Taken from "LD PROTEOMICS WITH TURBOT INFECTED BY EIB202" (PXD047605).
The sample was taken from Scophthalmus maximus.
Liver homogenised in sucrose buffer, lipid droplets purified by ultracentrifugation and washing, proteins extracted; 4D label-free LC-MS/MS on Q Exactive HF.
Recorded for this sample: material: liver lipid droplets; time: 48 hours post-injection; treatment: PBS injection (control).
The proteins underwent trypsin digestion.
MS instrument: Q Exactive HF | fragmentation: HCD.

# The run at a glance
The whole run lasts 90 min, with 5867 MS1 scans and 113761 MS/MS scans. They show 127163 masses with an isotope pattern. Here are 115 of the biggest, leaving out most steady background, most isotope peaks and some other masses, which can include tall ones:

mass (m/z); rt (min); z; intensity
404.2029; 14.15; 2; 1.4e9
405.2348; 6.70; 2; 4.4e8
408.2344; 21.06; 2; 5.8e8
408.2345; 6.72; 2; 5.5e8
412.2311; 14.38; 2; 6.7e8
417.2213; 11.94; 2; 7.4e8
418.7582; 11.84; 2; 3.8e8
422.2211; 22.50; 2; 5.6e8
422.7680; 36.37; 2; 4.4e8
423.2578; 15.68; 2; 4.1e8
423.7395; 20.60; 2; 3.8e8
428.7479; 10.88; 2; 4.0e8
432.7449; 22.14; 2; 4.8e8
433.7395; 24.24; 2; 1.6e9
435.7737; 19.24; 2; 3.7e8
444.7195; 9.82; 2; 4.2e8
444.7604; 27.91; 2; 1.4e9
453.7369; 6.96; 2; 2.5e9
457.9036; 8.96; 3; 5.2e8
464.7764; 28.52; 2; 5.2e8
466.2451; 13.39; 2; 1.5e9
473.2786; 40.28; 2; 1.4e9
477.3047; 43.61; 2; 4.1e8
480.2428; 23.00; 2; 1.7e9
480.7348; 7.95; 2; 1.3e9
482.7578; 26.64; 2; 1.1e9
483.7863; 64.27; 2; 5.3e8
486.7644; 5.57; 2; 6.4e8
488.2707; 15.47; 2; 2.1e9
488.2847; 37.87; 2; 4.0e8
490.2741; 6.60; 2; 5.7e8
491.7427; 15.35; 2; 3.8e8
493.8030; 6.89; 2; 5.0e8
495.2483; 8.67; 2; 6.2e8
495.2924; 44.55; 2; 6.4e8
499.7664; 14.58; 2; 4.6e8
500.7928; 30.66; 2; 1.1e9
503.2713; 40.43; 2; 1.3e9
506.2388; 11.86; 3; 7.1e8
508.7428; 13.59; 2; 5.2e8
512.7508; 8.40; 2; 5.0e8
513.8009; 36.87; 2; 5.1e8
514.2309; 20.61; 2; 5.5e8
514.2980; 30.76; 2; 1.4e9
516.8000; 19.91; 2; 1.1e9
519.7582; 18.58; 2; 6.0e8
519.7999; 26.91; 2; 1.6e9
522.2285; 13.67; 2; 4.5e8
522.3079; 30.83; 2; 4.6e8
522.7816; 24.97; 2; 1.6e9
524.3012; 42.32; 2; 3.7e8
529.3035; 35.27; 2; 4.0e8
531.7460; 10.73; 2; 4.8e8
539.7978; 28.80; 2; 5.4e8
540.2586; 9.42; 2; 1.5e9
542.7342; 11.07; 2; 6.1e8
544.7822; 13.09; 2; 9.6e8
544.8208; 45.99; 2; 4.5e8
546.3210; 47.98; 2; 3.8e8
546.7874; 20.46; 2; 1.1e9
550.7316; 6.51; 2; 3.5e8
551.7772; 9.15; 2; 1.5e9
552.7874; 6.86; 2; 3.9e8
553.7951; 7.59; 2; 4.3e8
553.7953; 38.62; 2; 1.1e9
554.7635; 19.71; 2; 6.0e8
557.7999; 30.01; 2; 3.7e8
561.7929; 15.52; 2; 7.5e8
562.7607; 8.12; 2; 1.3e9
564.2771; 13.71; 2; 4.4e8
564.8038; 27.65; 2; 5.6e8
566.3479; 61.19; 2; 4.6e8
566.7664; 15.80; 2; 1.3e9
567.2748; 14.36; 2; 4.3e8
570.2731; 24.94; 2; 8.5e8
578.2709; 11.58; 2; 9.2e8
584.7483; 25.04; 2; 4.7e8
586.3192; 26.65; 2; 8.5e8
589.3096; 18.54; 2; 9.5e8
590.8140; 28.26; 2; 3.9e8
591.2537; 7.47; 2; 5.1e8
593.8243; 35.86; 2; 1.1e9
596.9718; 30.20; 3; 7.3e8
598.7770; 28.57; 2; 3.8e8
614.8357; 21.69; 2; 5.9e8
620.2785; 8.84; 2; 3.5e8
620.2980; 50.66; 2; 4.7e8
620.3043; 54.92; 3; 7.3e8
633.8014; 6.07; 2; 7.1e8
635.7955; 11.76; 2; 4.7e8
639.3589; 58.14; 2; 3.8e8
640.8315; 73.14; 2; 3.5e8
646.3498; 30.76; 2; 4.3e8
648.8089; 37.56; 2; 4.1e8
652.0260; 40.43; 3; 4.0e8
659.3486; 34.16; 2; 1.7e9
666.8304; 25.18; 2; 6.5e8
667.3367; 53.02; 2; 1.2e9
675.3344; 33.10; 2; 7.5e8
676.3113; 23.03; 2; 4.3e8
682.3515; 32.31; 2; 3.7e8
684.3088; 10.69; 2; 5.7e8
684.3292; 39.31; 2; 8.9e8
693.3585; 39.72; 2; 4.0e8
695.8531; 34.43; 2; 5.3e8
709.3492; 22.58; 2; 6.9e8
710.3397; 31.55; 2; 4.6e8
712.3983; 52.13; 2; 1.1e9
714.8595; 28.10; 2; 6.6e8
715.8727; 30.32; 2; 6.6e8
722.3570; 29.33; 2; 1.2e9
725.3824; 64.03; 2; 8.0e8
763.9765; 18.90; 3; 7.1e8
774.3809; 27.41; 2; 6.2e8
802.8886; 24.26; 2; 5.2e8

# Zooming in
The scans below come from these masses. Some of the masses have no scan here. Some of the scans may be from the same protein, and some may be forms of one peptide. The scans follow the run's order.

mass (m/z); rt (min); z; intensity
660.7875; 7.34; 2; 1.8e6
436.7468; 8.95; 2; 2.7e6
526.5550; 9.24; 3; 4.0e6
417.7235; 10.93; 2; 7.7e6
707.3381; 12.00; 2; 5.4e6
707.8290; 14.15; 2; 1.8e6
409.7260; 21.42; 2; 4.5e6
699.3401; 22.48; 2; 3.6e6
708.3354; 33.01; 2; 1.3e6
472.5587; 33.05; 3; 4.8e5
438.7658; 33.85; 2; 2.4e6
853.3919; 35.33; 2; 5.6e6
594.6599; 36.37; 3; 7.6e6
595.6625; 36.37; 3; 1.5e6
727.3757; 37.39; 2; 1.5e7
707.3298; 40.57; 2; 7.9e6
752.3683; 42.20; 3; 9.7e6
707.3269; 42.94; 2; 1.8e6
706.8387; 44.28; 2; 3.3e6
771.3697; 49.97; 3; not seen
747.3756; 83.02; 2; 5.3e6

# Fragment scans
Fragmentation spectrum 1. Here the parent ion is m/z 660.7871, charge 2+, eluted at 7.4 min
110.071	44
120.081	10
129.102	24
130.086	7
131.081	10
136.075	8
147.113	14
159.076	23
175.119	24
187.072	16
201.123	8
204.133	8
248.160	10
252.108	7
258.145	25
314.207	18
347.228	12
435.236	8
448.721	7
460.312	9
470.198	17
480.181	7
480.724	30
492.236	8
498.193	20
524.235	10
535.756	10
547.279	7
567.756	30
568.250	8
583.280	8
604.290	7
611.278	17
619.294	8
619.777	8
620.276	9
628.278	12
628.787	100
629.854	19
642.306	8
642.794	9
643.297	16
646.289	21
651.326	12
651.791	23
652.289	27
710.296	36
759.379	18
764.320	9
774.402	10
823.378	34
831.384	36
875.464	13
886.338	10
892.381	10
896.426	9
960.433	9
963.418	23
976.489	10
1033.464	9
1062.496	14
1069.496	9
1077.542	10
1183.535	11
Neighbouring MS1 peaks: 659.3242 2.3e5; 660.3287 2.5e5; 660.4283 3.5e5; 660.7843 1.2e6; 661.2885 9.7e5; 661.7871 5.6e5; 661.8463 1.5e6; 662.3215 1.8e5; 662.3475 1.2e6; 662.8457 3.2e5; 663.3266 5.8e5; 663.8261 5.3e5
Annotated peaks: 175.119 y1; 435.236 y3; 710.296 y5; 823.378 y6; 960.433 y7; 480.724 y7²⁺; 524.235 y8²⁺; 567.756 y9²⁺; 187.072 b2; 498.193 b5; 611.278 b6; 886.338 b8; 759.379 y6-CH4SO; 448.721 y7-CH4SO²⁺; 492.236 y8-CH4SO²⁺; 535.756 y9-CH4SO²⁺; 480.181 b5-H2O; 159.076 a2; 470.198 a5; 583.280 a6; 628.787 prec-CH4SO²⁺; 110.071 imm H
Best hit: GESSHIC[Carbamidomethyl]DM[Oxidation]IR - 99%
Protein: Palmitoyl-protein thioesterase 1 (ppt1, A0A8D2ZGB9)

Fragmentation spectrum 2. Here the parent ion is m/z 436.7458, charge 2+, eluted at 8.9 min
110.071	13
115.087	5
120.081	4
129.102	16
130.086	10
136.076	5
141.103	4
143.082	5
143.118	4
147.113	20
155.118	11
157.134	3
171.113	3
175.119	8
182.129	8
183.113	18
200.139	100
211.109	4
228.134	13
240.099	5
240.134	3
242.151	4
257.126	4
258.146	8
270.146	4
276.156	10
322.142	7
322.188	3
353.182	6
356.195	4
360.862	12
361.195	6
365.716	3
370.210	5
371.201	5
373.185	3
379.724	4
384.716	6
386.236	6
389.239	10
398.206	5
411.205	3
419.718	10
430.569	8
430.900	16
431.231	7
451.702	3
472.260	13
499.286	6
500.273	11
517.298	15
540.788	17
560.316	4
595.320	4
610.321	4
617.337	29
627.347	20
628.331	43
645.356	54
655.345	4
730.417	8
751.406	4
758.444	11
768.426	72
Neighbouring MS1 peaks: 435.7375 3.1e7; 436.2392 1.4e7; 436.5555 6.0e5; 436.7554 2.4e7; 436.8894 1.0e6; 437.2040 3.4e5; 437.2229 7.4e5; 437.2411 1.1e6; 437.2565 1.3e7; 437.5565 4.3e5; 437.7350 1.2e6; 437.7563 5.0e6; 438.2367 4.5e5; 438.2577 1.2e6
Annotated peaks: 147.113 y1; 276.156 y2; 389.239 y3; 517.298 y4; 645.356 y5; 758.444 y6; 379.724 y6²⁺; 228.134 b2; 356.195 b3; 129.102 y1-H2O; 130.086 y1-NH3; 258.146 y2-H2O; 499.286 y4-H2O; 500.273 y4-NH3; 627.347 y5-H2O; 628.331 y5-NH3; 211.109 b2-NH3; 200.139 a2; 242.151 internal LQ; 257.126 internal QQ; 370.210 internal LQQ
Best hit: NLQQLEK - 99%
Protein: Palmitoyl-protein thioesterase 1 (ppt1, A0A8D2ZGB9)

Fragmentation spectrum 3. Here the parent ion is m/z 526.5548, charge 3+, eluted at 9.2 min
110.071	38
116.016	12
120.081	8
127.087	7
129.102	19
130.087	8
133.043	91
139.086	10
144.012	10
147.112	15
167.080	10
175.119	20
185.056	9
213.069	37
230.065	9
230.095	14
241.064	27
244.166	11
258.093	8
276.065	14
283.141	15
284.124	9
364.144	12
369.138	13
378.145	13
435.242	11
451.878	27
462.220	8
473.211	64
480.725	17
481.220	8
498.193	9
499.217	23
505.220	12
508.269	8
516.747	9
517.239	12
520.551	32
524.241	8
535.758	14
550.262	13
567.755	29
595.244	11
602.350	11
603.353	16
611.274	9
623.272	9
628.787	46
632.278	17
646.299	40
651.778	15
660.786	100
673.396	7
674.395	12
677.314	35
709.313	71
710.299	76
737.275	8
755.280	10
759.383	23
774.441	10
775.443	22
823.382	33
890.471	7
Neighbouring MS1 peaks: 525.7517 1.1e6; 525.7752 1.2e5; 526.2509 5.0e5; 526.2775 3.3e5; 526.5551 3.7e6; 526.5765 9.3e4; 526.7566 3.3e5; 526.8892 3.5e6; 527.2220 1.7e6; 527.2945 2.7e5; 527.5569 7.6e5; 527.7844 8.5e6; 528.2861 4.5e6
Against scan 1, this peptide measures about 257.08 Da heavier. Recurring here: scan 1's y1, y3, y5, y6, y7²⁺, y8²⁺ and y9²⁺. Moved by the same mass: scan 1's b5 to 755.280 (b7 here).
Annotated peaks: 175.119 y1; 435.242 y3; 550.262 y4; 710.299 y5; 823.382 y6; 480.725 y7²⁺; 524.241 y8²⁺; 567.755 y9²⁺; 632.278 y10²⁺; 660.786 y11²⁺; 709.313 y12²⁺; 473.211 y12³⁺; 258.093 b2; 755.280 b7; 378.145 b7²⁺; 646.299 y5-CH4SO; 759.383 y6-CH4SO; 535.758 y9-CH4SO²⁺; 623.272 y10-H2O²⁺; 628.787 y11-CH4SO²⁺; 651.778 y11-H2O²⁺; 677.314 y12-CH4SO²⁺; 737.275 b7-H2O; 369.138 b7-H2O²⁺; 133.043 a1; 230.095 a2; 505.220 prec-CH4SO³⁺; 520.551 prec-H2O³⁺; 276.065 internal C[Carbamidomethyl]D; 284.124 internal PGE; 595.244 internal PGESSH; 110.071 imm H
Best hit: C[Carbamidomethyl]PGESSHIC[Carbamidomethyl]DM[Oxidation]IR - 99%
Protein: Palmitoyl-protein thioesterase 1 (ppt1, A0A8D2ZGB9)

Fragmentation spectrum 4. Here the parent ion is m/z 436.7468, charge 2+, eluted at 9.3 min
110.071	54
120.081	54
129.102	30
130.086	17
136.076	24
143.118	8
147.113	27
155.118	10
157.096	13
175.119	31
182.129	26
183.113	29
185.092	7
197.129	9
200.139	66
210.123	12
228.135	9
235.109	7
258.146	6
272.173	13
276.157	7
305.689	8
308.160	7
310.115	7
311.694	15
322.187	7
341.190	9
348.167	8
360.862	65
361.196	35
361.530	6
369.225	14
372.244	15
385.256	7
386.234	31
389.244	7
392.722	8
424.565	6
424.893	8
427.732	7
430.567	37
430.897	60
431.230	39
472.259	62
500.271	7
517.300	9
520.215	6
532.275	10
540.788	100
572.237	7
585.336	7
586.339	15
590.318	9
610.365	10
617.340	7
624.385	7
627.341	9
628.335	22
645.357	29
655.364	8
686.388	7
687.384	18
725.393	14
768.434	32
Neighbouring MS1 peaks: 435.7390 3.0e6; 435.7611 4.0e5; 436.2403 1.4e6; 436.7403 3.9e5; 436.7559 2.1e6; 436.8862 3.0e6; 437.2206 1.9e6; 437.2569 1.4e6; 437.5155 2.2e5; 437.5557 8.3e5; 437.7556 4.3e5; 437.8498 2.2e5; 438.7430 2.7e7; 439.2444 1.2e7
Same precursor as scan 2 and at about the same time. Recurring here: that scan's b2, y1, y2, y3, y4 and y5.
Annotated peaks: 147.113 y1; 276.157 y2; 389.244 y3; 517.300 y4; 645.357 y5; 228.135 b2; 129.102 y1-H2O; 130.086 y1-NH3; 258.146 y2-H2O; 500.271 y4-NH3; 627.341 y5-H2O; 628.335 y5-NH3; 210.123 b2-H2O; 200.139 a2
Best hit: NLQQLEK - 98%
Protein: Palmitoyl-protein thioesterase 1 (ppt1, A0A8D2ZGB9)

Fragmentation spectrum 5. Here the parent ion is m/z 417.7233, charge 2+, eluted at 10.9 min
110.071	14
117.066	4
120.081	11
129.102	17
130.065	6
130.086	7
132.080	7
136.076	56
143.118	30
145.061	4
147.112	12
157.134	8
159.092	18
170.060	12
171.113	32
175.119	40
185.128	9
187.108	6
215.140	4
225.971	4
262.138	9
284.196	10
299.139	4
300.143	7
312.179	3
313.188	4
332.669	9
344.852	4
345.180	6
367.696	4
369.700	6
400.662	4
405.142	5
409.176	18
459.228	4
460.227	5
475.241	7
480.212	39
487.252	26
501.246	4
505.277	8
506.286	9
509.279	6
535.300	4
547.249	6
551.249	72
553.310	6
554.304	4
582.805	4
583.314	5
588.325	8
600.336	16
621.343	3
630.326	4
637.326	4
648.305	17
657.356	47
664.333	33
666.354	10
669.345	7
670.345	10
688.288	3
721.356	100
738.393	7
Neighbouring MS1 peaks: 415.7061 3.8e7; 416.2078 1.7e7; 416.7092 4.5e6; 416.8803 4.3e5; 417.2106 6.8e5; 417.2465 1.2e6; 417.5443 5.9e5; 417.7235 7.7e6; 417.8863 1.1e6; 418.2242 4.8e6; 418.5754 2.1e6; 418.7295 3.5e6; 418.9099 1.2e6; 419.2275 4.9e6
Annotated peaks: 147.112 y1; 262.138 y2; 409.176 y3; 480.212 y4; 551.249 y5; 664.333 y6; 332.669 y6²⁺; 721.356 y7; 171.113 b2; 284.196 b3; 129.102 y1-H2O; 130.086 y1-NH3; 487.252 y5-CH4SO; 600.336 y6-CH4SO; 657.356 y7-CH4SO; 143.118 a2; 157.134 internal LA-CO; 185.128 internal LA; 313.188 internal GLAA; 405.142 internal AAM[Oxidation]D
Best hit: LGLAAM[Oxidation]DK - 99%
Protein: Palmitoyl-protein thioesterase 1 (ppt1, A0A8D2ZGB9)

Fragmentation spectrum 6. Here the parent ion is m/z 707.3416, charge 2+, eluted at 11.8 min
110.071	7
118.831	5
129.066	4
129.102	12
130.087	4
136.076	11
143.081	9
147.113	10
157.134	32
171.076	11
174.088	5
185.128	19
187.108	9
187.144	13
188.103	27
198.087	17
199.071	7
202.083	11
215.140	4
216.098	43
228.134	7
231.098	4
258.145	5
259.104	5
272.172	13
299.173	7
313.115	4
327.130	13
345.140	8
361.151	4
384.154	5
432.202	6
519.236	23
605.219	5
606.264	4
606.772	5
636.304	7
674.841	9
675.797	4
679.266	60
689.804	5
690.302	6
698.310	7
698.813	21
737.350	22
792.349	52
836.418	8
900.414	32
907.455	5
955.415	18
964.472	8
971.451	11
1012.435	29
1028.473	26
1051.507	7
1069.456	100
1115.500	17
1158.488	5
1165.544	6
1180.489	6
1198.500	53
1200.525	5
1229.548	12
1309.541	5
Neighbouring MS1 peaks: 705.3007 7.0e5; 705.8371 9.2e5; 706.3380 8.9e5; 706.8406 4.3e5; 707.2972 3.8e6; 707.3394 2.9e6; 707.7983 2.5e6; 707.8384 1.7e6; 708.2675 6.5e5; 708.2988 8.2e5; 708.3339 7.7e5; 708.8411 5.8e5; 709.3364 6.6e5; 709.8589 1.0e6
Annotated peaks: 147.113 y1; 636.304 y5; 737.350 y6; 900.414 y7; 971.451 y8; 1028.473 y9; 1115.500 y10; 1229.548 y11; 185.128 b2; 299.173 b3; 129.102 y1-H2O; 130.087 y1-NH3; 258.145 y2-NH3; 836.418 y7-CH4SO; 907.455 y8-CH4SO; 964.472 y9-CH4SO; 1051.507 y10-CH4SO; 1165.544 y11-CH4SO; 157.134 a2; 259.104 internal NSG; 136.076 imm Y
Best hit: ALNSGAYTDM[Oxidation]VQK - 99%
Protein: Palmitoyl-protein thioesterase 1 (ppt1, A0A8D2ZGB9)
Likely also present: NTEGGYLC[Carbamidomethyl]SC[Carbamidomethyl]PR, charge 2, m/z 707.30; its peaks: 216.098 b2; 272.172 y2; 345.140 b3; 432.202 y3; 519.236 y4; 679.266 y5; 792.349 y6; 955.415 y7; 1012.435 y8; 1069.456 y9; 1198.500 y10

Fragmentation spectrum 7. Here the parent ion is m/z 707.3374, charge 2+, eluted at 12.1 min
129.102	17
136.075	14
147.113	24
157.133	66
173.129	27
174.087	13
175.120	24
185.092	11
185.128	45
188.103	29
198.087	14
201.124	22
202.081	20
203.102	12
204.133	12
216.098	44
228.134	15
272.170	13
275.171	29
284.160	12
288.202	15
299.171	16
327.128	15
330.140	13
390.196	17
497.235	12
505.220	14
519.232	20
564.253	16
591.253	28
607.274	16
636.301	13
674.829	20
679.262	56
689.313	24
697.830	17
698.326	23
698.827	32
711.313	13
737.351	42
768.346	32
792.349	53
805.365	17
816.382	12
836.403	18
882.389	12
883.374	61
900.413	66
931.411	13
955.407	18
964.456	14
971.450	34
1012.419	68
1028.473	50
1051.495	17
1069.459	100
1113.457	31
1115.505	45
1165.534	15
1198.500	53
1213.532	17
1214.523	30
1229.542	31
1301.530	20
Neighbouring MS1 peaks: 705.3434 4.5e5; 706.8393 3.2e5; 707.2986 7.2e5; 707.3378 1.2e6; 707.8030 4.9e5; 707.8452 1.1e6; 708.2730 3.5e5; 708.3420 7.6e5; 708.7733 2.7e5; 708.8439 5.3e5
The same precursor as scan 6 and at about the same time. The peaks in common include scan 6's y1, y5, y6, y7, y8, y9, y10 and y11.
Annotated peaks: 147.113 y1; 275.171 y2; 636.301 y5; 737.351 y6; 900.413 y7; 971.450 y8; 1028.473 y9; 1115.505 y10; 1229.542 y11; 185.128 b2; 299.171 b3; 129.102 y1-H2O; 497.235 b6-NH3; 157.133 a2; 698.326 prec-H2O²⁺; 698.827 prec-NH3²⁺; 330.140 internal NSGA; 136.075 imm Y
Best hit: ALNSGAYTDM[Oxidation]VQK - 99%
Protein: Palmitoyl-protein thioesterase 1 (ppt1, A0A8D2ZGB9)
Likely also present: NTEGGYLC[Carbamidomethyl]SC[Carbamidomethyl]PR, charge 2, m/z 707.30; its peaks: 175.120 y1; 216.098 b2; 272.170 y2; 519.232 y4; 679.262 y5; 792.349 y6; 955.407 y7; 1069.459 y9; 1198.500 y10

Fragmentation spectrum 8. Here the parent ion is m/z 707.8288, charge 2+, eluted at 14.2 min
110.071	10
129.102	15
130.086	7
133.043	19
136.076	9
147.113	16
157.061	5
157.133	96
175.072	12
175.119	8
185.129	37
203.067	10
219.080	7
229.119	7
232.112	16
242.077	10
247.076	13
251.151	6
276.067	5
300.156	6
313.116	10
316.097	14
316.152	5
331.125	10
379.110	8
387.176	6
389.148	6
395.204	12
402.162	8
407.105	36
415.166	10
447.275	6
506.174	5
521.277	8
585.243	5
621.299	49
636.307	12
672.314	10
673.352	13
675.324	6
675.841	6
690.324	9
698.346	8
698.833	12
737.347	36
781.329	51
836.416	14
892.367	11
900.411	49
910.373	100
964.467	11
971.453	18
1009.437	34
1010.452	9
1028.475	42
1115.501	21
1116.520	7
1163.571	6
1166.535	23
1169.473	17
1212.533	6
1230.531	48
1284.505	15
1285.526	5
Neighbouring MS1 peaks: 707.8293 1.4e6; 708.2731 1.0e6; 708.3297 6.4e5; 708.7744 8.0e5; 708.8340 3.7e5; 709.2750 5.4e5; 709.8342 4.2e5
Relative to scan 6, this peptide measures about 0.97 Da heavier. Shared peaks include scan 6's b2, y1, y5, y6, y7, y8, y9 and y10. Shifted by that mass: that scan's b3 to 300.156, y11 to 1230.531.
Annotated peaks: 147.113 y1; 521.277 y4; 636.307 y5; 737.347 y6; 900.411 y7; 971.453 y8; 1028.475 y9; 1115.501 y10; 1230.531 y11; 672.314 y12²⁺; 185.129 b2; 300.156 b3; 129.102 y1-H2O; 130.086 y1-NH3; 673.352 y6-CH4SO; 836.416 y7-CH4SO; 1010.452 y9-H2O; 1166.535 y11-CH4SO; 1212.533 y11-H2O; 157.133 a2; 698.833 prec-H2O²⁺; 316.152 internal LN[Deamidated]S; 331.125 internal N[Deamidated]SGA; 136.076 imm Y
Best hit: ALN[Deamidated]SGAYTDM[Oxidation]VQK - 99%
Protein: Palmitoyl-protein thioesterase 1 (ppt1, A0A8D2ZGB9)

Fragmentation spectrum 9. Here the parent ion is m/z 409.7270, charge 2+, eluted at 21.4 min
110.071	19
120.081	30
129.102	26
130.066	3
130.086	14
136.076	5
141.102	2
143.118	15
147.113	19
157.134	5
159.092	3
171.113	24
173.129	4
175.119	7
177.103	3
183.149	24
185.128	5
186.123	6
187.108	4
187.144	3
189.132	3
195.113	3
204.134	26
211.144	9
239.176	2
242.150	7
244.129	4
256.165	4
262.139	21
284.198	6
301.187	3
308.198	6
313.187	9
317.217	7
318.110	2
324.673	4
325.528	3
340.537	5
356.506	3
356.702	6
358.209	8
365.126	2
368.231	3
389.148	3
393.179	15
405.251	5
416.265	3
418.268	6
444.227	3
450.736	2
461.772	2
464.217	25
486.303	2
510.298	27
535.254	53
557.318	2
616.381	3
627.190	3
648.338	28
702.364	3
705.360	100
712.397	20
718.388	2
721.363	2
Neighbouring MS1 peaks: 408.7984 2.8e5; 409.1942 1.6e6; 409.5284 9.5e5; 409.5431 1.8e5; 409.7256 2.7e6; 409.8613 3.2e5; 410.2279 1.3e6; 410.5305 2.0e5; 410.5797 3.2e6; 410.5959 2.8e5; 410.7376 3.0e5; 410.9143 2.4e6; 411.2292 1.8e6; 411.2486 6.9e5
Relative to scan 5, the neutral mass is about 15.99 Da lighter. The peaks in common include that scan's b2, b3, y1 and y2. Shifted by that mass, divided by the ion's charge: scan 5's y3 to 393.179, y4 to 464.217, y5 to 535.254, y6 to 648.338, y6²⁺ to 324.673.
Annotated peaks: 147.113 y1; 262.139 y2; 393.179 y3; 464.217 y4; 535.254 y5; 648.338 y6; 324.673 y6²⁺; 705.360 y7; 171.113 b2; 284.198 b3; 129.102 y1-H2O; 130.086 y1-NH3; 244.129 y2-H2O; 143.118 a2; 157.134 internal LA-CO; 185.128 internal LA; 242.150 internal GLA; 256.165 internal LAA; 313.187 internal GLAA; 318.110 internal AMD; 389.148 internal AAMD
Best hit: LGLAAMDK - 99%
Protein: Palmitoyl-protein thioesterase 1 (ppt1, A0A8D2ZGB9)

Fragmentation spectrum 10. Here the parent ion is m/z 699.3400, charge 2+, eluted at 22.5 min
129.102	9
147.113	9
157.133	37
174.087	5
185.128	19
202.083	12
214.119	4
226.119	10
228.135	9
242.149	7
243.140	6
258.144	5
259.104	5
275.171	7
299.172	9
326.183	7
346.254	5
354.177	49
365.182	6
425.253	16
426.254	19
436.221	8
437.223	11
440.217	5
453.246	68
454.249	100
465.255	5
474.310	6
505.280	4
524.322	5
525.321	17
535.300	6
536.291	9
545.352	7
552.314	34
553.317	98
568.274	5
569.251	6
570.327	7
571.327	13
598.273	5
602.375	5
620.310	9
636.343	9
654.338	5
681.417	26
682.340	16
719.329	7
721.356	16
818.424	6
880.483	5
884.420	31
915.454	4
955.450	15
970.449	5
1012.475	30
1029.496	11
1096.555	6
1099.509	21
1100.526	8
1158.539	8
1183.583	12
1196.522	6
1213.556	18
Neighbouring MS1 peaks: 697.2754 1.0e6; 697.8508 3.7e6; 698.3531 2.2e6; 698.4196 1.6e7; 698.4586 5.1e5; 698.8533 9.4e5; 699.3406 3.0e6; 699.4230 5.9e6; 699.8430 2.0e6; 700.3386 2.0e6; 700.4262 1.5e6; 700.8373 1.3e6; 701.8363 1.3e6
Compared with scan 7, the neutral mass is about 15.99 Da lighter. Shared peaks include that scan's b2, b3, y1 and y2. Moved by the same mass: that scan's y5 to 620.310, y6 to 721.356, y7 to 884.420, y8 to 955.450, y9 to 1012.475.
Annotated peaks: 147.113 y1; 275.171 y2; 505.280 y4; 620.310 y5; 721.356 y6; 884.420 y7; 955.450 y8; 1012.475 y9; 1099.509 y10; 1213.556 y11; 185.128 b2; 299.172 b3; 129.102 y1-H2O; 258.144 y2-NH3; 1196.522 y11-NH3; 598.273 y11-H2O²⁺; 157.133 a2; 259.104 internal NSG
Best hit: ALNSGAYTDMVQK - 99%
Protein: Palmitoyl-protein thioesterase 1 (ppt1, A0A8D2ZGB9)

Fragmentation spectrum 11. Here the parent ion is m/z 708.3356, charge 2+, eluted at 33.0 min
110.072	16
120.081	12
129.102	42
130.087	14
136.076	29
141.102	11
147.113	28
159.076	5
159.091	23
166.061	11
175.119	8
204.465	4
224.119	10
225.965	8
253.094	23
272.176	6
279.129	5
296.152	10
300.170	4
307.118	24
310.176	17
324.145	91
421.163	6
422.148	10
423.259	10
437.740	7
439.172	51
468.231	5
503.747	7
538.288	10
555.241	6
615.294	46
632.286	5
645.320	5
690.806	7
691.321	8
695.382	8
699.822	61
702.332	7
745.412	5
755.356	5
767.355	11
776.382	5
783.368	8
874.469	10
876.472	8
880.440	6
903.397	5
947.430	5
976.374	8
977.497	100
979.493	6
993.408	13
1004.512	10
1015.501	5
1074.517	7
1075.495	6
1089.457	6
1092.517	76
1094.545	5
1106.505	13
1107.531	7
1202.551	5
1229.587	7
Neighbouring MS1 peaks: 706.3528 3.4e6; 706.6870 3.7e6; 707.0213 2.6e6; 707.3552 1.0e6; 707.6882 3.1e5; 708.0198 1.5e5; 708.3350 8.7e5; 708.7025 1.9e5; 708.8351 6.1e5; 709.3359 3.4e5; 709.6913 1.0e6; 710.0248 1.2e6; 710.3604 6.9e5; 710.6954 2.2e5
Annotated peaks: 147.113 y1; 310.176 y2; 423.259 y3; 538.288 y4; 767.355 y6; 880.440 y7; 977.497 y8; 1092.517 y9; 1229.587 y10; 615.294 y10²⁺; 324.145 b2; 439.172 b3; 993.408 b8; 129.102 y1-H2O; 130.087 y1-NH3; 1074.517 y9-H2O; 1075.495 y9-NH3; 421.163 b3-H2O; 976.374 b8-NH3; 1089.457 b9-NH3; 296.152 a2; 699.822 prec-NH3²⁺; 253.094 internal HD; 555.241 internal PLNDD; 110.072 imm H; 136.076 imm Y; 159.091 imm W
Best hit: WHDPLNDDLYK - 99%
Protein: Palmitoyl-protein thioesterase 1 (ppt1, A0A8D2ZGB9)

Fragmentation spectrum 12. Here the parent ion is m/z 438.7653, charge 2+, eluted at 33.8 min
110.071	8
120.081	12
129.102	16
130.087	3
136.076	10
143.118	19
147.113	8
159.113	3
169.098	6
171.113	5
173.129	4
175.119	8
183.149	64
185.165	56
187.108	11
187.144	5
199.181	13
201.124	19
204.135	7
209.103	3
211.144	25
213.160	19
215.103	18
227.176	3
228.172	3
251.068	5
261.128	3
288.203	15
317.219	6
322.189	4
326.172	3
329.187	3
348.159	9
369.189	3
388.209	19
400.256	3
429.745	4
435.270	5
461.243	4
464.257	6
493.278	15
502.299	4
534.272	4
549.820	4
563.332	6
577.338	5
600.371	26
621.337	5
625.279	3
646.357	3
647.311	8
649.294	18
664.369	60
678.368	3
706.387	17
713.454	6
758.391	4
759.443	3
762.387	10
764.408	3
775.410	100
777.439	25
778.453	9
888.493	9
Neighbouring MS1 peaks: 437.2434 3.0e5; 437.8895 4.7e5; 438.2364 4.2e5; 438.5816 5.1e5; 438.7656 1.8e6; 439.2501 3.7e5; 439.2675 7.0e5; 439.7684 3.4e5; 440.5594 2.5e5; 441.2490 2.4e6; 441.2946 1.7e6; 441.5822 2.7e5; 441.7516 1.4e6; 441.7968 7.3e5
Annotated peaks: 147.113 y1; 204.135 y2; 317.219 y3; 464.257 y4; 577.338 y5; 664.369 y6; 213.160 b2; 129.102 y1-H2O; 130.087 y1-NH3; 187.108 y2-NH3; 400.256 y4-CH4SO; 600.371 y6-CH4SO; 646.357 y6-H2O; 713.454 y7-CH4SO; 759.443 y7-H2O; 185.165 a2; 348.159 internal SLM[Oxidation]; 461.243 internal LSLM[Oxidation]
Best hit: VLSLM[Oxidation]IGK - 99%
Protein: Palmitoyl-protein thioesterase 1 (ppt1, A0A8D2ZGB9)

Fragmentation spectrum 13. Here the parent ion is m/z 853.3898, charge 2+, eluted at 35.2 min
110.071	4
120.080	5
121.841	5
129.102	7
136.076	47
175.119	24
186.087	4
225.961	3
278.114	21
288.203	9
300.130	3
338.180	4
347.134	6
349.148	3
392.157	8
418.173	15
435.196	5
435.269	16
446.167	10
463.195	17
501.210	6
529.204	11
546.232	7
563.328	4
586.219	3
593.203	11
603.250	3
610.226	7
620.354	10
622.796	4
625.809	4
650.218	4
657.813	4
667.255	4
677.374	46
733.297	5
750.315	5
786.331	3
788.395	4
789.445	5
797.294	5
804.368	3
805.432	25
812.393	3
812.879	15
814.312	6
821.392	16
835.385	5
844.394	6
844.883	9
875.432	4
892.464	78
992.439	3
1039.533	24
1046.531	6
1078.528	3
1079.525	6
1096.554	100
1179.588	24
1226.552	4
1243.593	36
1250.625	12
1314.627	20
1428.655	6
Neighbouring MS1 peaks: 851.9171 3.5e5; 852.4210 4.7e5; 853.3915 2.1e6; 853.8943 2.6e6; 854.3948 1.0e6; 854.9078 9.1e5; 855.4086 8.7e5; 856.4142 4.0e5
Annotated peaks: 175.119 y1; 288.203 y2; 435.269 y3; 563.328 y4; 620.354 y5; 677.374 y6; 805.432 y7; 892.464 y8; 1039.533 y9; 1096.554 y10; 1243.593 y11; 1314.627 y12; 657.813 y12²⁺; 1428.655 y13; 278.114 b3; 392.157 b4; 463.195 b5; 610.226 b6; 667.255 b7; 814.312 b8; 875.432 y8-NH3; 1079.525 y10-NH3; 1179.588 y11-CH4SO; 1226.552 y11-NH3; 1250.625 y12-CH4SO; 446.167 b5-NH3; 546.232 b6-CH4SO; 593.203 b6-NH3; 603.250 b7-CH4SO; 650.218 b7-NH3; 797.294 b8-NH3; 435.196 a5; 821.392 prec-CH4SO²⁺; 844.394 prec-H2O²⁺; 844.883 prec-NH3²⁺; 186.087 internal NA; 349.148 internal YNA; 120.080 imm F; 136.076 imm Y
Best hit: GGYNAM[Oxidation]GFSQGGQFLR - 99%
Protein: Palmitoyl-protein thioesterase 1 (ppt1, A0A8D2ZGB9)

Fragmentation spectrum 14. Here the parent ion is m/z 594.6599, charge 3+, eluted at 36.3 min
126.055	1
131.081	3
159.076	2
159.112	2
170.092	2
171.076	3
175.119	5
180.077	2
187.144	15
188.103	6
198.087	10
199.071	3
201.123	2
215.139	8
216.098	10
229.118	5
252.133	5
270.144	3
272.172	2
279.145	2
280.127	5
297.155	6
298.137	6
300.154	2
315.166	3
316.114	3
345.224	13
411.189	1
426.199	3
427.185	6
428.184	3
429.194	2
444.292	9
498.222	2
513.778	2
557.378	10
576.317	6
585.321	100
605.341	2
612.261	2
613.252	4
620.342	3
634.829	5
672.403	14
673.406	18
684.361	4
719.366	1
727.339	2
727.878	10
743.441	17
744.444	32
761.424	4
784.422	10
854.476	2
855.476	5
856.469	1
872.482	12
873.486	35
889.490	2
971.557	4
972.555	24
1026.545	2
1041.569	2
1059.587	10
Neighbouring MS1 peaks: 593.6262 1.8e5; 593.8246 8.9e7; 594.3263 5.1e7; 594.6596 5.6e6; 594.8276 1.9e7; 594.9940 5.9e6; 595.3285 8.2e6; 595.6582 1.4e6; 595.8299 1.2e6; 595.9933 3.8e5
Annotated peaks: 175.119 y1; 272.172 y2; 605.341 y5; 761.424 y7; 889.490 y8; 1026.545 y9; 513.778 y9²⁺; 634.829 y12²⁺; 684.361 y13²⁺; 727.878 y14²⁺; 784.422 y15²⁺; 215.139 b2; 719.366 y14-NH3²⁺; 187.144 a2
Best hit: TLISVGGQHQGVYGLPR - 90%
Protein: Palmitoyl-protein thioesterase 1 (ppt1, A0A8D2ZGB9)
Likely also present: QSVEADIVGLR, charge 2, m/z 593.82; its peaks: 216.098 b2; 315.166 b3; 345.224 y3; 444.292 y4; 557.378 y5; 672.403 y6; 743.441 y7; 872.482 y8; 971.557 y9

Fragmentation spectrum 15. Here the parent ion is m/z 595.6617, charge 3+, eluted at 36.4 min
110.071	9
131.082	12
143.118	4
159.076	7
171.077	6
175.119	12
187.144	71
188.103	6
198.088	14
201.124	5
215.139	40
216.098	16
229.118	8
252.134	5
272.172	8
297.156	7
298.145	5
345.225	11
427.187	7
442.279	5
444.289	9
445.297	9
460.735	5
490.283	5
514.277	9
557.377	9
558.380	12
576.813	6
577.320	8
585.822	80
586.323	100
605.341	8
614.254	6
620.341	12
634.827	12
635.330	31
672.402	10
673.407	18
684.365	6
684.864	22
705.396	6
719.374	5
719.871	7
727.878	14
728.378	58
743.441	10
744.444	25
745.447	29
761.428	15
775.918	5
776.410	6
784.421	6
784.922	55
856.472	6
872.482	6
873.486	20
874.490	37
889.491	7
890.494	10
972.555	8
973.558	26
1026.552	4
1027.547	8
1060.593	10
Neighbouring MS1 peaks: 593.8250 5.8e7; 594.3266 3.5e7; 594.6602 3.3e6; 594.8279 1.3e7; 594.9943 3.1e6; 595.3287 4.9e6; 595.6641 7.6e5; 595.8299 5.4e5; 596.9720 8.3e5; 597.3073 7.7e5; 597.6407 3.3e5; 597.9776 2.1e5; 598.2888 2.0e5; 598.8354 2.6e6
Annotated peaks: 175.119 y1; 272.172 y2; 442.279 y4; 605.341 y5; 761.428 y7; 889.491 y8; 1026.552 y9; 634.827 y12²⁺; 684.365 y13²⁺; 727.878 y14²⁺; 784.421 y15²⁺; 215.139 b2; 719.374 y14-NH3²⁺; 775.918 y15-NH3²⁺; 187.144 a2; 110.071 imm H; 635.330 y12²⁺ iso1; 684.864 y13²⁺ iso1; 719.871 y14-NH3²⁺ iso1; 728.378 y14²⁺ iso1; 784.922 y15²⁺ iso1; 890.494 y8 iso1; 1027.547 y9 iso1
Best hit: TLISVGGQHQGVYGLPR isolated at M+3 - 98%
Protein: Palmitoyl-protein thioesterase 1 (ppt1, A0A8D2ZGB9)

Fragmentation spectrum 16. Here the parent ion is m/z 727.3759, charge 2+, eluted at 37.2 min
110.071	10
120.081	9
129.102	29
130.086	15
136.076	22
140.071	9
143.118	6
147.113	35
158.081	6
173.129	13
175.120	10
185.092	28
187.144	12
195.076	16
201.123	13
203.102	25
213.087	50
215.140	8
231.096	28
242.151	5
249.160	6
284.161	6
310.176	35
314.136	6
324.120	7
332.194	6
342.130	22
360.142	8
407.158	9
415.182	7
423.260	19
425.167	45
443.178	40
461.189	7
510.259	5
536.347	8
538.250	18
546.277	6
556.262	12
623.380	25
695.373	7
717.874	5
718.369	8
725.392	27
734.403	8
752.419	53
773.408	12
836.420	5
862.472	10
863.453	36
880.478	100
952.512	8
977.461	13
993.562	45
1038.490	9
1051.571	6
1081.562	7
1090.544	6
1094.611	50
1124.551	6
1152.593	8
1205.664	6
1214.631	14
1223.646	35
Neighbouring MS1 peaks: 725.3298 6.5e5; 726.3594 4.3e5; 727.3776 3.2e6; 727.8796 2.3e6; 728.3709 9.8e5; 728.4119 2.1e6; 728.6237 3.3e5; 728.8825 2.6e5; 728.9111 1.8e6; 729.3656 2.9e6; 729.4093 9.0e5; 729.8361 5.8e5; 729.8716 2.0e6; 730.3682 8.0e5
Annotated peaks: 147.113 y1; 310.176 y2; 423.260 y3; 536.347 y4; 623.380 y5; 752.419 y6; 880.478 y7; 993.562 y8; 1094.611 y9; 1223.646 y10; 231.096 b2; 360.142 b3; 461.189 b4; 129.102 y1-H2O; 130.086 y1-NH3; 734.403 y6-H2O; 862.472 y7-H2O; 863.453 y7-NH3; 213.087 b2-H2O; 342.130 b3-H2O; 443.178 b4-H2O; 556.262 b5-H2O; 203.102 a2; 718.369 prec-H2O²⁺; 173.129 internal SL-CO; 187.144 internal TL-CO; 201.123 internal SL; 215.140 internal TL; 242.151 internal LQ; 136.076 imm Y
Best hit: ETETLQESLLYK - 99%
Protein: Palmitoyl-protein thioesterase 1 (ppt1, A0A8D2ZGB9)

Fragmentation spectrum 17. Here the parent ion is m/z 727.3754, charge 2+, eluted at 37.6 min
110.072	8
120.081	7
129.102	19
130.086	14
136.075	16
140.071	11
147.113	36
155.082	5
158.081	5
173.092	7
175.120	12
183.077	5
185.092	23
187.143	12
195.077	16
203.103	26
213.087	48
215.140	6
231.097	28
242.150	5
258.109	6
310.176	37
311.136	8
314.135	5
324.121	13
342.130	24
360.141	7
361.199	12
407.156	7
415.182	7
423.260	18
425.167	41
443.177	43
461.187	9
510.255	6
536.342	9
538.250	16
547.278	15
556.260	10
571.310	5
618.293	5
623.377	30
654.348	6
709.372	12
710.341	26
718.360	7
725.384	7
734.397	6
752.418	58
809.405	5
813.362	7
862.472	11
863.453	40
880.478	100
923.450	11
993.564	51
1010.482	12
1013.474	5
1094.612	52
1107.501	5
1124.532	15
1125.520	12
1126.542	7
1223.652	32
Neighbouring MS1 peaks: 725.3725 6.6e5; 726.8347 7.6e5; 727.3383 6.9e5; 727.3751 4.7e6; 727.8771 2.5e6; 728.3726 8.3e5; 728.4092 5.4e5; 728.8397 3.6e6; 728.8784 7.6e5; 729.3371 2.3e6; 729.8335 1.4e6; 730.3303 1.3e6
The same precursor as scan 16 and at about the same time. Recurring here: that scan's y3, y4, y5, y6, y7, y8, y9 and y10.
Annotated peaks: 147.113 y1; 310.176 y2; 423.260 y3; 536.342 y4; 623.377 y5; 752.418 y6; 880.478 y7; 993.564 y8; 1094.612 y9; 1223.652 y10; 231.097 b2; 360.141 b3; 461.187 b4; 129.102 y1-H2O; 130.086 y1-NH3; 862.472 y7-H2O; 863.453 y7-NH3; 213.087 b2-H2O; 342.130 b3-H2O; 443.177 b4-H2O; 556.260 b5-H2O; 813.362 b7-H2O; 1013.474 b9-H2O; 203.103 a2; 187.143 internal TL-CO; 215.140 internal TL; 242.150 internal LQ; 258.109 internal QE; 136.075 imm Y
Best hit: ETETLQESLLYK - 99%
Protein: Palmitoyl-protein thioesterase 1 (ppt1, A0A8D2ZGB9)

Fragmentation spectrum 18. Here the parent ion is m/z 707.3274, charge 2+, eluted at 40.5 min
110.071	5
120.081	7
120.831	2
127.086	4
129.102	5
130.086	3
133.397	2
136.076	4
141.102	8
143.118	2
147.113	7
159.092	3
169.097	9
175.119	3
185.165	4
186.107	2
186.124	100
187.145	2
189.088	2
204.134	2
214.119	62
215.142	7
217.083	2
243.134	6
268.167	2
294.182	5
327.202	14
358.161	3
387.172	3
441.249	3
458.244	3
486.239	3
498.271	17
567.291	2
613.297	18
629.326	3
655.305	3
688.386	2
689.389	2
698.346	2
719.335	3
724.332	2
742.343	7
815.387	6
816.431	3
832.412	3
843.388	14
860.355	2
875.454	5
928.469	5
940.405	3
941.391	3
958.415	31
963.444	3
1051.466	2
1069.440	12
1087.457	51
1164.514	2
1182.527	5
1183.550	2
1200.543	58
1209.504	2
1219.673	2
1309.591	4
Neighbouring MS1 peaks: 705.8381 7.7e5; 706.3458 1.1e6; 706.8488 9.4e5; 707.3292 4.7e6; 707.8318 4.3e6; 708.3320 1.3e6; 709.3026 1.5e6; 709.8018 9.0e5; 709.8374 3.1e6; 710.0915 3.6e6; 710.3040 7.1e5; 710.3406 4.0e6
Annotated peaks: 147.113 y1; 294.182 y2; 441.249 y3; 498.271 y4; 613.297 y5; 742.343 y6; 843.388 y7; 958.415 y8; 1087.457 y9; 1200.543 y10; 214.119 b2; 327.202 b3; 129.102 y1-H2O; 130.086 y1-NH3; 724.332 y6-H2O; 940.405 y8-H2O; 941.391 y8-NH3; 1069.440 y9-H2O; 1182.527 y10-H2O; 186.124 a2; 189.088 internal DT-CO; 217.083 internal DT; 243.134 internal IE; 358.161 internal IED; 120.081 imm F
Best hit: NVIEDTEN[Deamidated]GFFK - 99%
Protein: Palmitoyl-protein thioesterase 1 (ppt1, A0A8D2ZGB9)

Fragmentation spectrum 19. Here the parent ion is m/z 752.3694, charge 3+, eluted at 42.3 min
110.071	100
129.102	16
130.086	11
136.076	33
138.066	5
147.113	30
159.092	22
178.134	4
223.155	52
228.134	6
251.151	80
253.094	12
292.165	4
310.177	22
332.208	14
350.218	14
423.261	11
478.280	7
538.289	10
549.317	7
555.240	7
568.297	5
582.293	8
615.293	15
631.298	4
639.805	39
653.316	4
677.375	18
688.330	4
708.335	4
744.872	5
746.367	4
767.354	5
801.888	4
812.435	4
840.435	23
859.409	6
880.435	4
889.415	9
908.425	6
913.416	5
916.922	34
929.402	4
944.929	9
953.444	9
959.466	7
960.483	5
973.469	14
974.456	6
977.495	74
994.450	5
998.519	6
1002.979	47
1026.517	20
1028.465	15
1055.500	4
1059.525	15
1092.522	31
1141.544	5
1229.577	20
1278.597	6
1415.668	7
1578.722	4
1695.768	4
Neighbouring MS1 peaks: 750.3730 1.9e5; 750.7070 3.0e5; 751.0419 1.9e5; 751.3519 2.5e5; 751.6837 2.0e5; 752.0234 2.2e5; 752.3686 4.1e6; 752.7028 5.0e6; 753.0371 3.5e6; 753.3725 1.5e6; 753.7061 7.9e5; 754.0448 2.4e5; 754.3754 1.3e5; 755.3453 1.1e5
Compared with scan 11, the neutral mass is about 839.43 Da heavier. The peaks in common include scan 11's y3, y4, y6, y7, y8, y9, y10 and y10²⁺. Moved by the same mass: scan 11's b3 to 1278.597 (b10 here).
Annotated peaks: 147.113 y1; 310.177 y2; 423.261 y3; 538.289 y4; 653.316 y5; 767.354 y6; 880.435 y7; 977.495 y8; 1092.522 y9; 1229.577 y10; 615.293 y10²⁺; 1415.668 y11; 708.335 y11²⁺; 1578.722 y12; 889.415 y14²⁺; 953.444 y15²⁺; 1002.979 y16²⁺; 1059.525 y17²⁺; 251.151 b2; 350.218 b3; 478.280 b4; 549.317 b5; 677.375 b6; 840.435 b7; 1026.517 b8; 582.293 b9²⁺; 1278.597 b10; 639.805 b10²⁺; 688.330 b11²⁺; 744.872 b12²⁺; 801.888 b13²⁺; 859.409 b14²⁺; 916.922 b15²⁺; 973.469 b16²⁺; 129.102 y1-H2O; 130.086 y1-NH3; 292.165 y2-H2O; 944.929 y15-NH3²⁺; 332.208 b3-H2O; 631.298 b10-NH3²⁺; 223.155 a2; 998.519 a8; 746.367 prec-H2O³⁺; 228.134 internal VQ; 253.094 internal HD; 555.240 internal PLNDD; 110.071 imm H; 136.076 imm Y; 159.092 imm W
Best hit: HLVQAQYWHDPLNDDLYK - 99%
Protein: Palmitoyl-protein thioesterase 1 (ppt1, A0A8D2ZGB9)

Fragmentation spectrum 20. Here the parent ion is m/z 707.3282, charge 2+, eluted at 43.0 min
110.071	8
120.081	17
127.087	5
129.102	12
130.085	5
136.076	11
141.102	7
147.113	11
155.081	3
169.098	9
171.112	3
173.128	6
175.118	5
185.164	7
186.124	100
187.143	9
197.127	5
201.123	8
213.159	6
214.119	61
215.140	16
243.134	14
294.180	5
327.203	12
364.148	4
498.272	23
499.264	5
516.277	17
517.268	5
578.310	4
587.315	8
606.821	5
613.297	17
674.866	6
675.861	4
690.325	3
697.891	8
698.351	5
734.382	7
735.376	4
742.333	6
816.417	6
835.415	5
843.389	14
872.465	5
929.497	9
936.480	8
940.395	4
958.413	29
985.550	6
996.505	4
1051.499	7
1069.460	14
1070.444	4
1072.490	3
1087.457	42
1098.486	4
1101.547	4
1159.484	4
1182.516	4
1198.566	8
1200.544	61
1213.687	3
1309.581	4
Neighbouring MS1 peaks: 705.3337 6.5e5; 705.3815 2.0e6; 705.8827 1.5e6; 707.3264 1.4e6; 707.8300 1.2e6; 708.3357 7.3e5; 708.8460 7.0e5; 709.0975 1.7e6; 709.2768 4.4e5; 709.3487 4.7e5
The same precursor as scan 18, but 3 min later. The peaks in common include scan 18's y2, y4, y5, y6, y7, y8, y9 and y10.
Annotated peaks: 147.113 y1; 294.180 y2; 498.272 y4; 613.297 y5; 742.333 y6; 843.389 y7; 958.413 y8; 1087.457 y9; 1200.544 y10; 214.119 b2; 327.203 b3; 129.102 y1-H2O; 130.085 y1-NH3; 940.395 y8-H2O; 1182.516 y10-H2O; 186.124 a2; 185.164 internal VI-CO; 213.159 internal VI; 215.140 internal IE-CO; 243.134 internal IE; 120.081 imm F
Best hit: NVIEDTEN[Deamidated]GFFK - 99%
Protein: Palmitoyl-protein thioesterase 1 (ppt1, A0A8D2ZGB9)

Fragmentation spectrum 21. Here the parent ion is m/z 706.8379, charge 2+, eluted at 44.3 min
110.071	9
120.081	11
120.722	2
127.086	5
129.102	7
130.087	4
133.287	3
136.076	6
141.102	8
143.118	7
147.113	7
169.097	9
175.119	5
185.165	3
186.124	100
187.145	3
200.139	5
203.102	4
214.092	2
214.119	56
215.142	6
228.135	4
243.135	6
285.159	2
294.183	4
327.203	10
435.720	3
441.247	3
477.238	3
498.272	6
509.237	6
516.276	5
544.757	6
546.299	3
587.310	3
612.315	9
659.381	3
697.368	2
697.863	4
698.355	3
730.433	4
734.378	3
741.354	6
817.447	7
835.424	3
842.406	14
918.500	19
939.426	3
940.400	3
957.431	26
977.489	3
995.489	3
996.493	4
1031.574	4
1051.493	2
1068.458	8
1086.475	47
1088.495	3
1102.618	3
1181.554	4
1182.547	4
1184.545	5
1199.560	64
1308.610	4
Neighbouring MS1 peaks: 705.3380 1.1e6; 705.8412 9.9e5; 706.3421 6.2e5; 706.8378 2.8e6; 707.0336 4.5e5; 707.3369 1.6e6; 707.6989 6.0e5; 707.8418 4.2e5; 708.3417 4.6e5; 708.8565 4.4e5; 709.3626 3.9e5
Against scan 18, the neutral mass is about 0.98 Da lighter. Shared peaks include that scan's b2, b3, y1, y2, y3 and y4. Moved by the same mass: scan 18's y5 to 612.315, y6 to 741.354, y7 to 842.406, y8 to 957.431, y9 to 1086.475.
Annotated peaks: 147.113 y1; 294.183 y2; 441.247 y3; 498.272 y4; 612.315 y5; 741.354 y6; 842.406 y7; 957.431 y8; 1086.475 y9; 1199.560 y10; 214.119 b2; 327.203 b3; 129.102 y1-H2O; 130.087 y1-NH3; 939.426 y8-H2O; 940.400 y8-NH3; 1068.458 y9-H2O; 1181.554 y10-H2O; 186.124 a2; 243.135 internal IE; 120.081 imm F
Best hit: NVIEDTENGFFK - 99%
Protein: Palmitoyl-protein thioesterase 1 (ppt1, A0A8D2ZGB9)

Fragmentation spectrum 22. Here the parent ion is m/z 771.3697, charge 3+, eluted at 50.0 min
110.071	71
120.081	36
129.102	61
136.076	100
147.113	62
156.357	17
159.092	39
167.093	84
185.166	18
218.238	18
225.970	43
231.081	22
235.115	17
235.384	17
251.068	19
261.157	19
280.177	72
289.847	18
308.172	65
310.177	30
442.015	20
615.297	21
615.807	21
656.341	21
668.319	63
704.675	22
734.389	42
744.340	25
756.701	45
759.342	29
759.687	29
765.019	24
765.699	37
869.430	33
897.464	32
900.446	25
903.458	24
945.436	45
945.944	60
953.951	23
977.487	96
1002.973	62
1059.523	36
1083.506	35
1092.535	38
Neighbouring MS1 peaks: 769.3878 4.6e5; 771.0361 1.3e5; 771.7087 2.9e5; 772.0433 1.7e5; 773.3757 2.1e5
Against scan 19, the neutral mass is about 57.00 Da heavier. Recurring here: that scan's y1, y2, y8, y9, y10²⁺, y16²⁺ and y17²⁺. Shifted by that mass, divided by the ion's charge: that scan's b6 to 734.389, b10²⁺ to 668.319, b15²⁺ to 945.436.
Annotated peaks: 147.113 y1; 310.177 y2; 977.487 y8; 1092.535 y9; 615.297 y10²⁺; 1002.973 y16²⁺; 1059.523 y17²⁺; 308.172 b2; 734.389 b6; 897.464 b7; 668.319 b10²⁺; 945.436 b15²⁺; 1083.506 b17²⁺; 129.102 y1-H2O; 167.093 a1; 280.177 a2; 765.699 prec-NH3³⁺; 110.071 imm H; 136.076 imm Y; 159.092 imm W; 945.944 b15²⁺ iso1
Best hit: H[Carbamidomethyl]LVQAQYWHDPLNDDLYK - 75% or [Carbamidomethyl]-HLVQAQYWHDPLNDDLYK - 10%
The site of the modification is ambiguous.
Protein: Palmitoyl-protein thioesterase 1 (ppt1, A0A8D2ZGB9)

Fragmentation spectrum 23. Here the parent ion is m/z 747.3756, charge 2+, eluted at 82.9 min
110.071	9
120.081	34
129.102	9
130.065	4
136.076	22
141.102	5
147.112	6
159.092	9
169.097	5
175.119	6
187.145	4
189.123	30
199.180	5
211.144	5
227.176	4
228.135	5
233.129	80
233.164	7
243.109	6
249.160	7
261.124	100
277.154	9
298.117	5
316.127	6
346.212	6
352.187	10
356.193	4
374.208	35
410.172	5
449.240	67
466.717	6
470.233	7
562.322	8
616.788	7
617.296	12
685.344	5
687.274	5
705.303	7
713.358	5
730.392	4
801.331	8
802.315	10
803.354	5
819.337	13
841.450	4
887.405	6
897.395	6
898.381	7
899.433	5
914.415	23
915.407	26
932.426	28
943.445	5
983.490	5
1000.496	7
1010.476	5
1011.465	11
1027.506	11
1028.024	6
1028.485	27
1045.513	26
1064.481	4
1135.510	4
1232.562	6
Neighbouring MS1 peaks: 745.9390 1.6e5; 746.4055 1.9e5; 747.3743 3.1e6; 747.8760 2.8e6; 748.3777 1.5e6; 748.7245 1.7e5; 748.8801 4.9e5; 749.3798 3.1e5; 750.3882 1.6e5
Annotated peaks: 189.123 y2; 352.187 y3; 449.240 y4; 562.322 y5; 316.127 b2; 705.303 b5; 819.337 b6; 932.426 b7; 1045.513 b8; 298.117 b2-H2O; 801.331 b6-H2O; 802.315 b6-NH3; 914.415 b7-H2O; 915.407 b7-NH3; 1027.506 b8-H2O; 1028.485 b8-NH3; 199.180 internal LL-CO; 211.144 internal LP; 227.176 internal LL; 228.135 internal NL; 233.129 internal PY-CO; 243.109 internal NQ; 249.160 internal YL-CO; 261.124 internal PY; 277.154 internal YL; 356.193 internal QNL; 374.208 internal LPY; 470.233 internal NQNL; 120.081 imm F; 136.076 imm Y; 159.092 imm W
Best hit: EWFNQNLLPYLG - 99%
Protein: Palmitoyl-protein thioesterase 1 (ppt1, A0A8D2ZGB9)

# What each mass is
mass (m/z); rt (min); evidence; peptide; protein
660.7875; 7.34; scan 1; GESSHIC[Carbamidomethyl]DM[Oxidation]IR; ppt1
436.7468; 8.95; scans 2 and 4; NLQQLEK; ppt1
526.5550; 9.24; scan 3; C[Carbamidomethyl]PGESSHIC[Carbamidomethyl]DM[Oxidation]IR; ppt1
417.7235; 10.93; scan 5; LGLAAM[Oxidation]DK; ppt1
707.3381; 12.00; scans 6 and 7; ALNSGAYTDM[Oxidation]VQK; ppt1
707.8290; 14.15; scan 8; ALN[Deamidated]SGAYTDM[Oxidation]VQK; ppt1
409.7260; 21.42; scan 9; LGLAAMDK; ppt1
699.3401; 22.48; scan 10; ALNSGAYTDMVQK; ppt1
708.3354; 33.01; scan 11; WHDPLNDDLYK; ppt1
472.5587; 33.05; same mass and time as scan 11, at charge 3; WHDPLNDDLYK; ppt1
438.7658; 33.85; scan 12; VLSLM[Oxidation]IGK; ppt1
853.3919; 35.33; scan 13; GGYNAM[Oxidation]GFSQGGQFLR; ppt1
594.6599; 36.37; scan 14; TLISVGGQHQGVYGLPR; ppt1
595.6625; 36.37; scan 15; TLISVGGQHQGVYGLPR isolated at M+3; ppt1
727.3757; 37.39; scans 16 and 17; ETETLQESLLYK; ppt1
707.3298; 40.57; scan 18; NVIEDTEN[Deamidated]GFFK; ppt1
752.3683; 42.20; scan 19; HLVQAQYWHDPLNDDLYK; ppt1
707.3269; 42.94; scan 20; NVIEDTEN[Deamidated]GFFK; ppt1
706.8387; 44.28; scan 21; NVIEDTENGFFK; ppt1
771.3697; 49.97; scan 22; H[Carbamidomethyl]LVQAQYWHDPLNDDLYK (site uncertain); ppt1
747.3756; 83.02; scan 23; EWFNQNLLPYLG; ppt1

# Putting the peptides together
- Scans 1, 2, 3, 4, 5, 6, 7, 8, 9, 10, 11, 12, 13, 14, 15, 16, 17, 18, 19, 20, 21, 22 and 23: 13 peptides of Palmitoyl-protein thioesterase 1 (ppt1, A0A8D2ZGB9). These scans cover residues 164-183, 204-219, 232-261, 263-293, 315-321, 351-362, 366-373 and 392-403 of its 403 residues.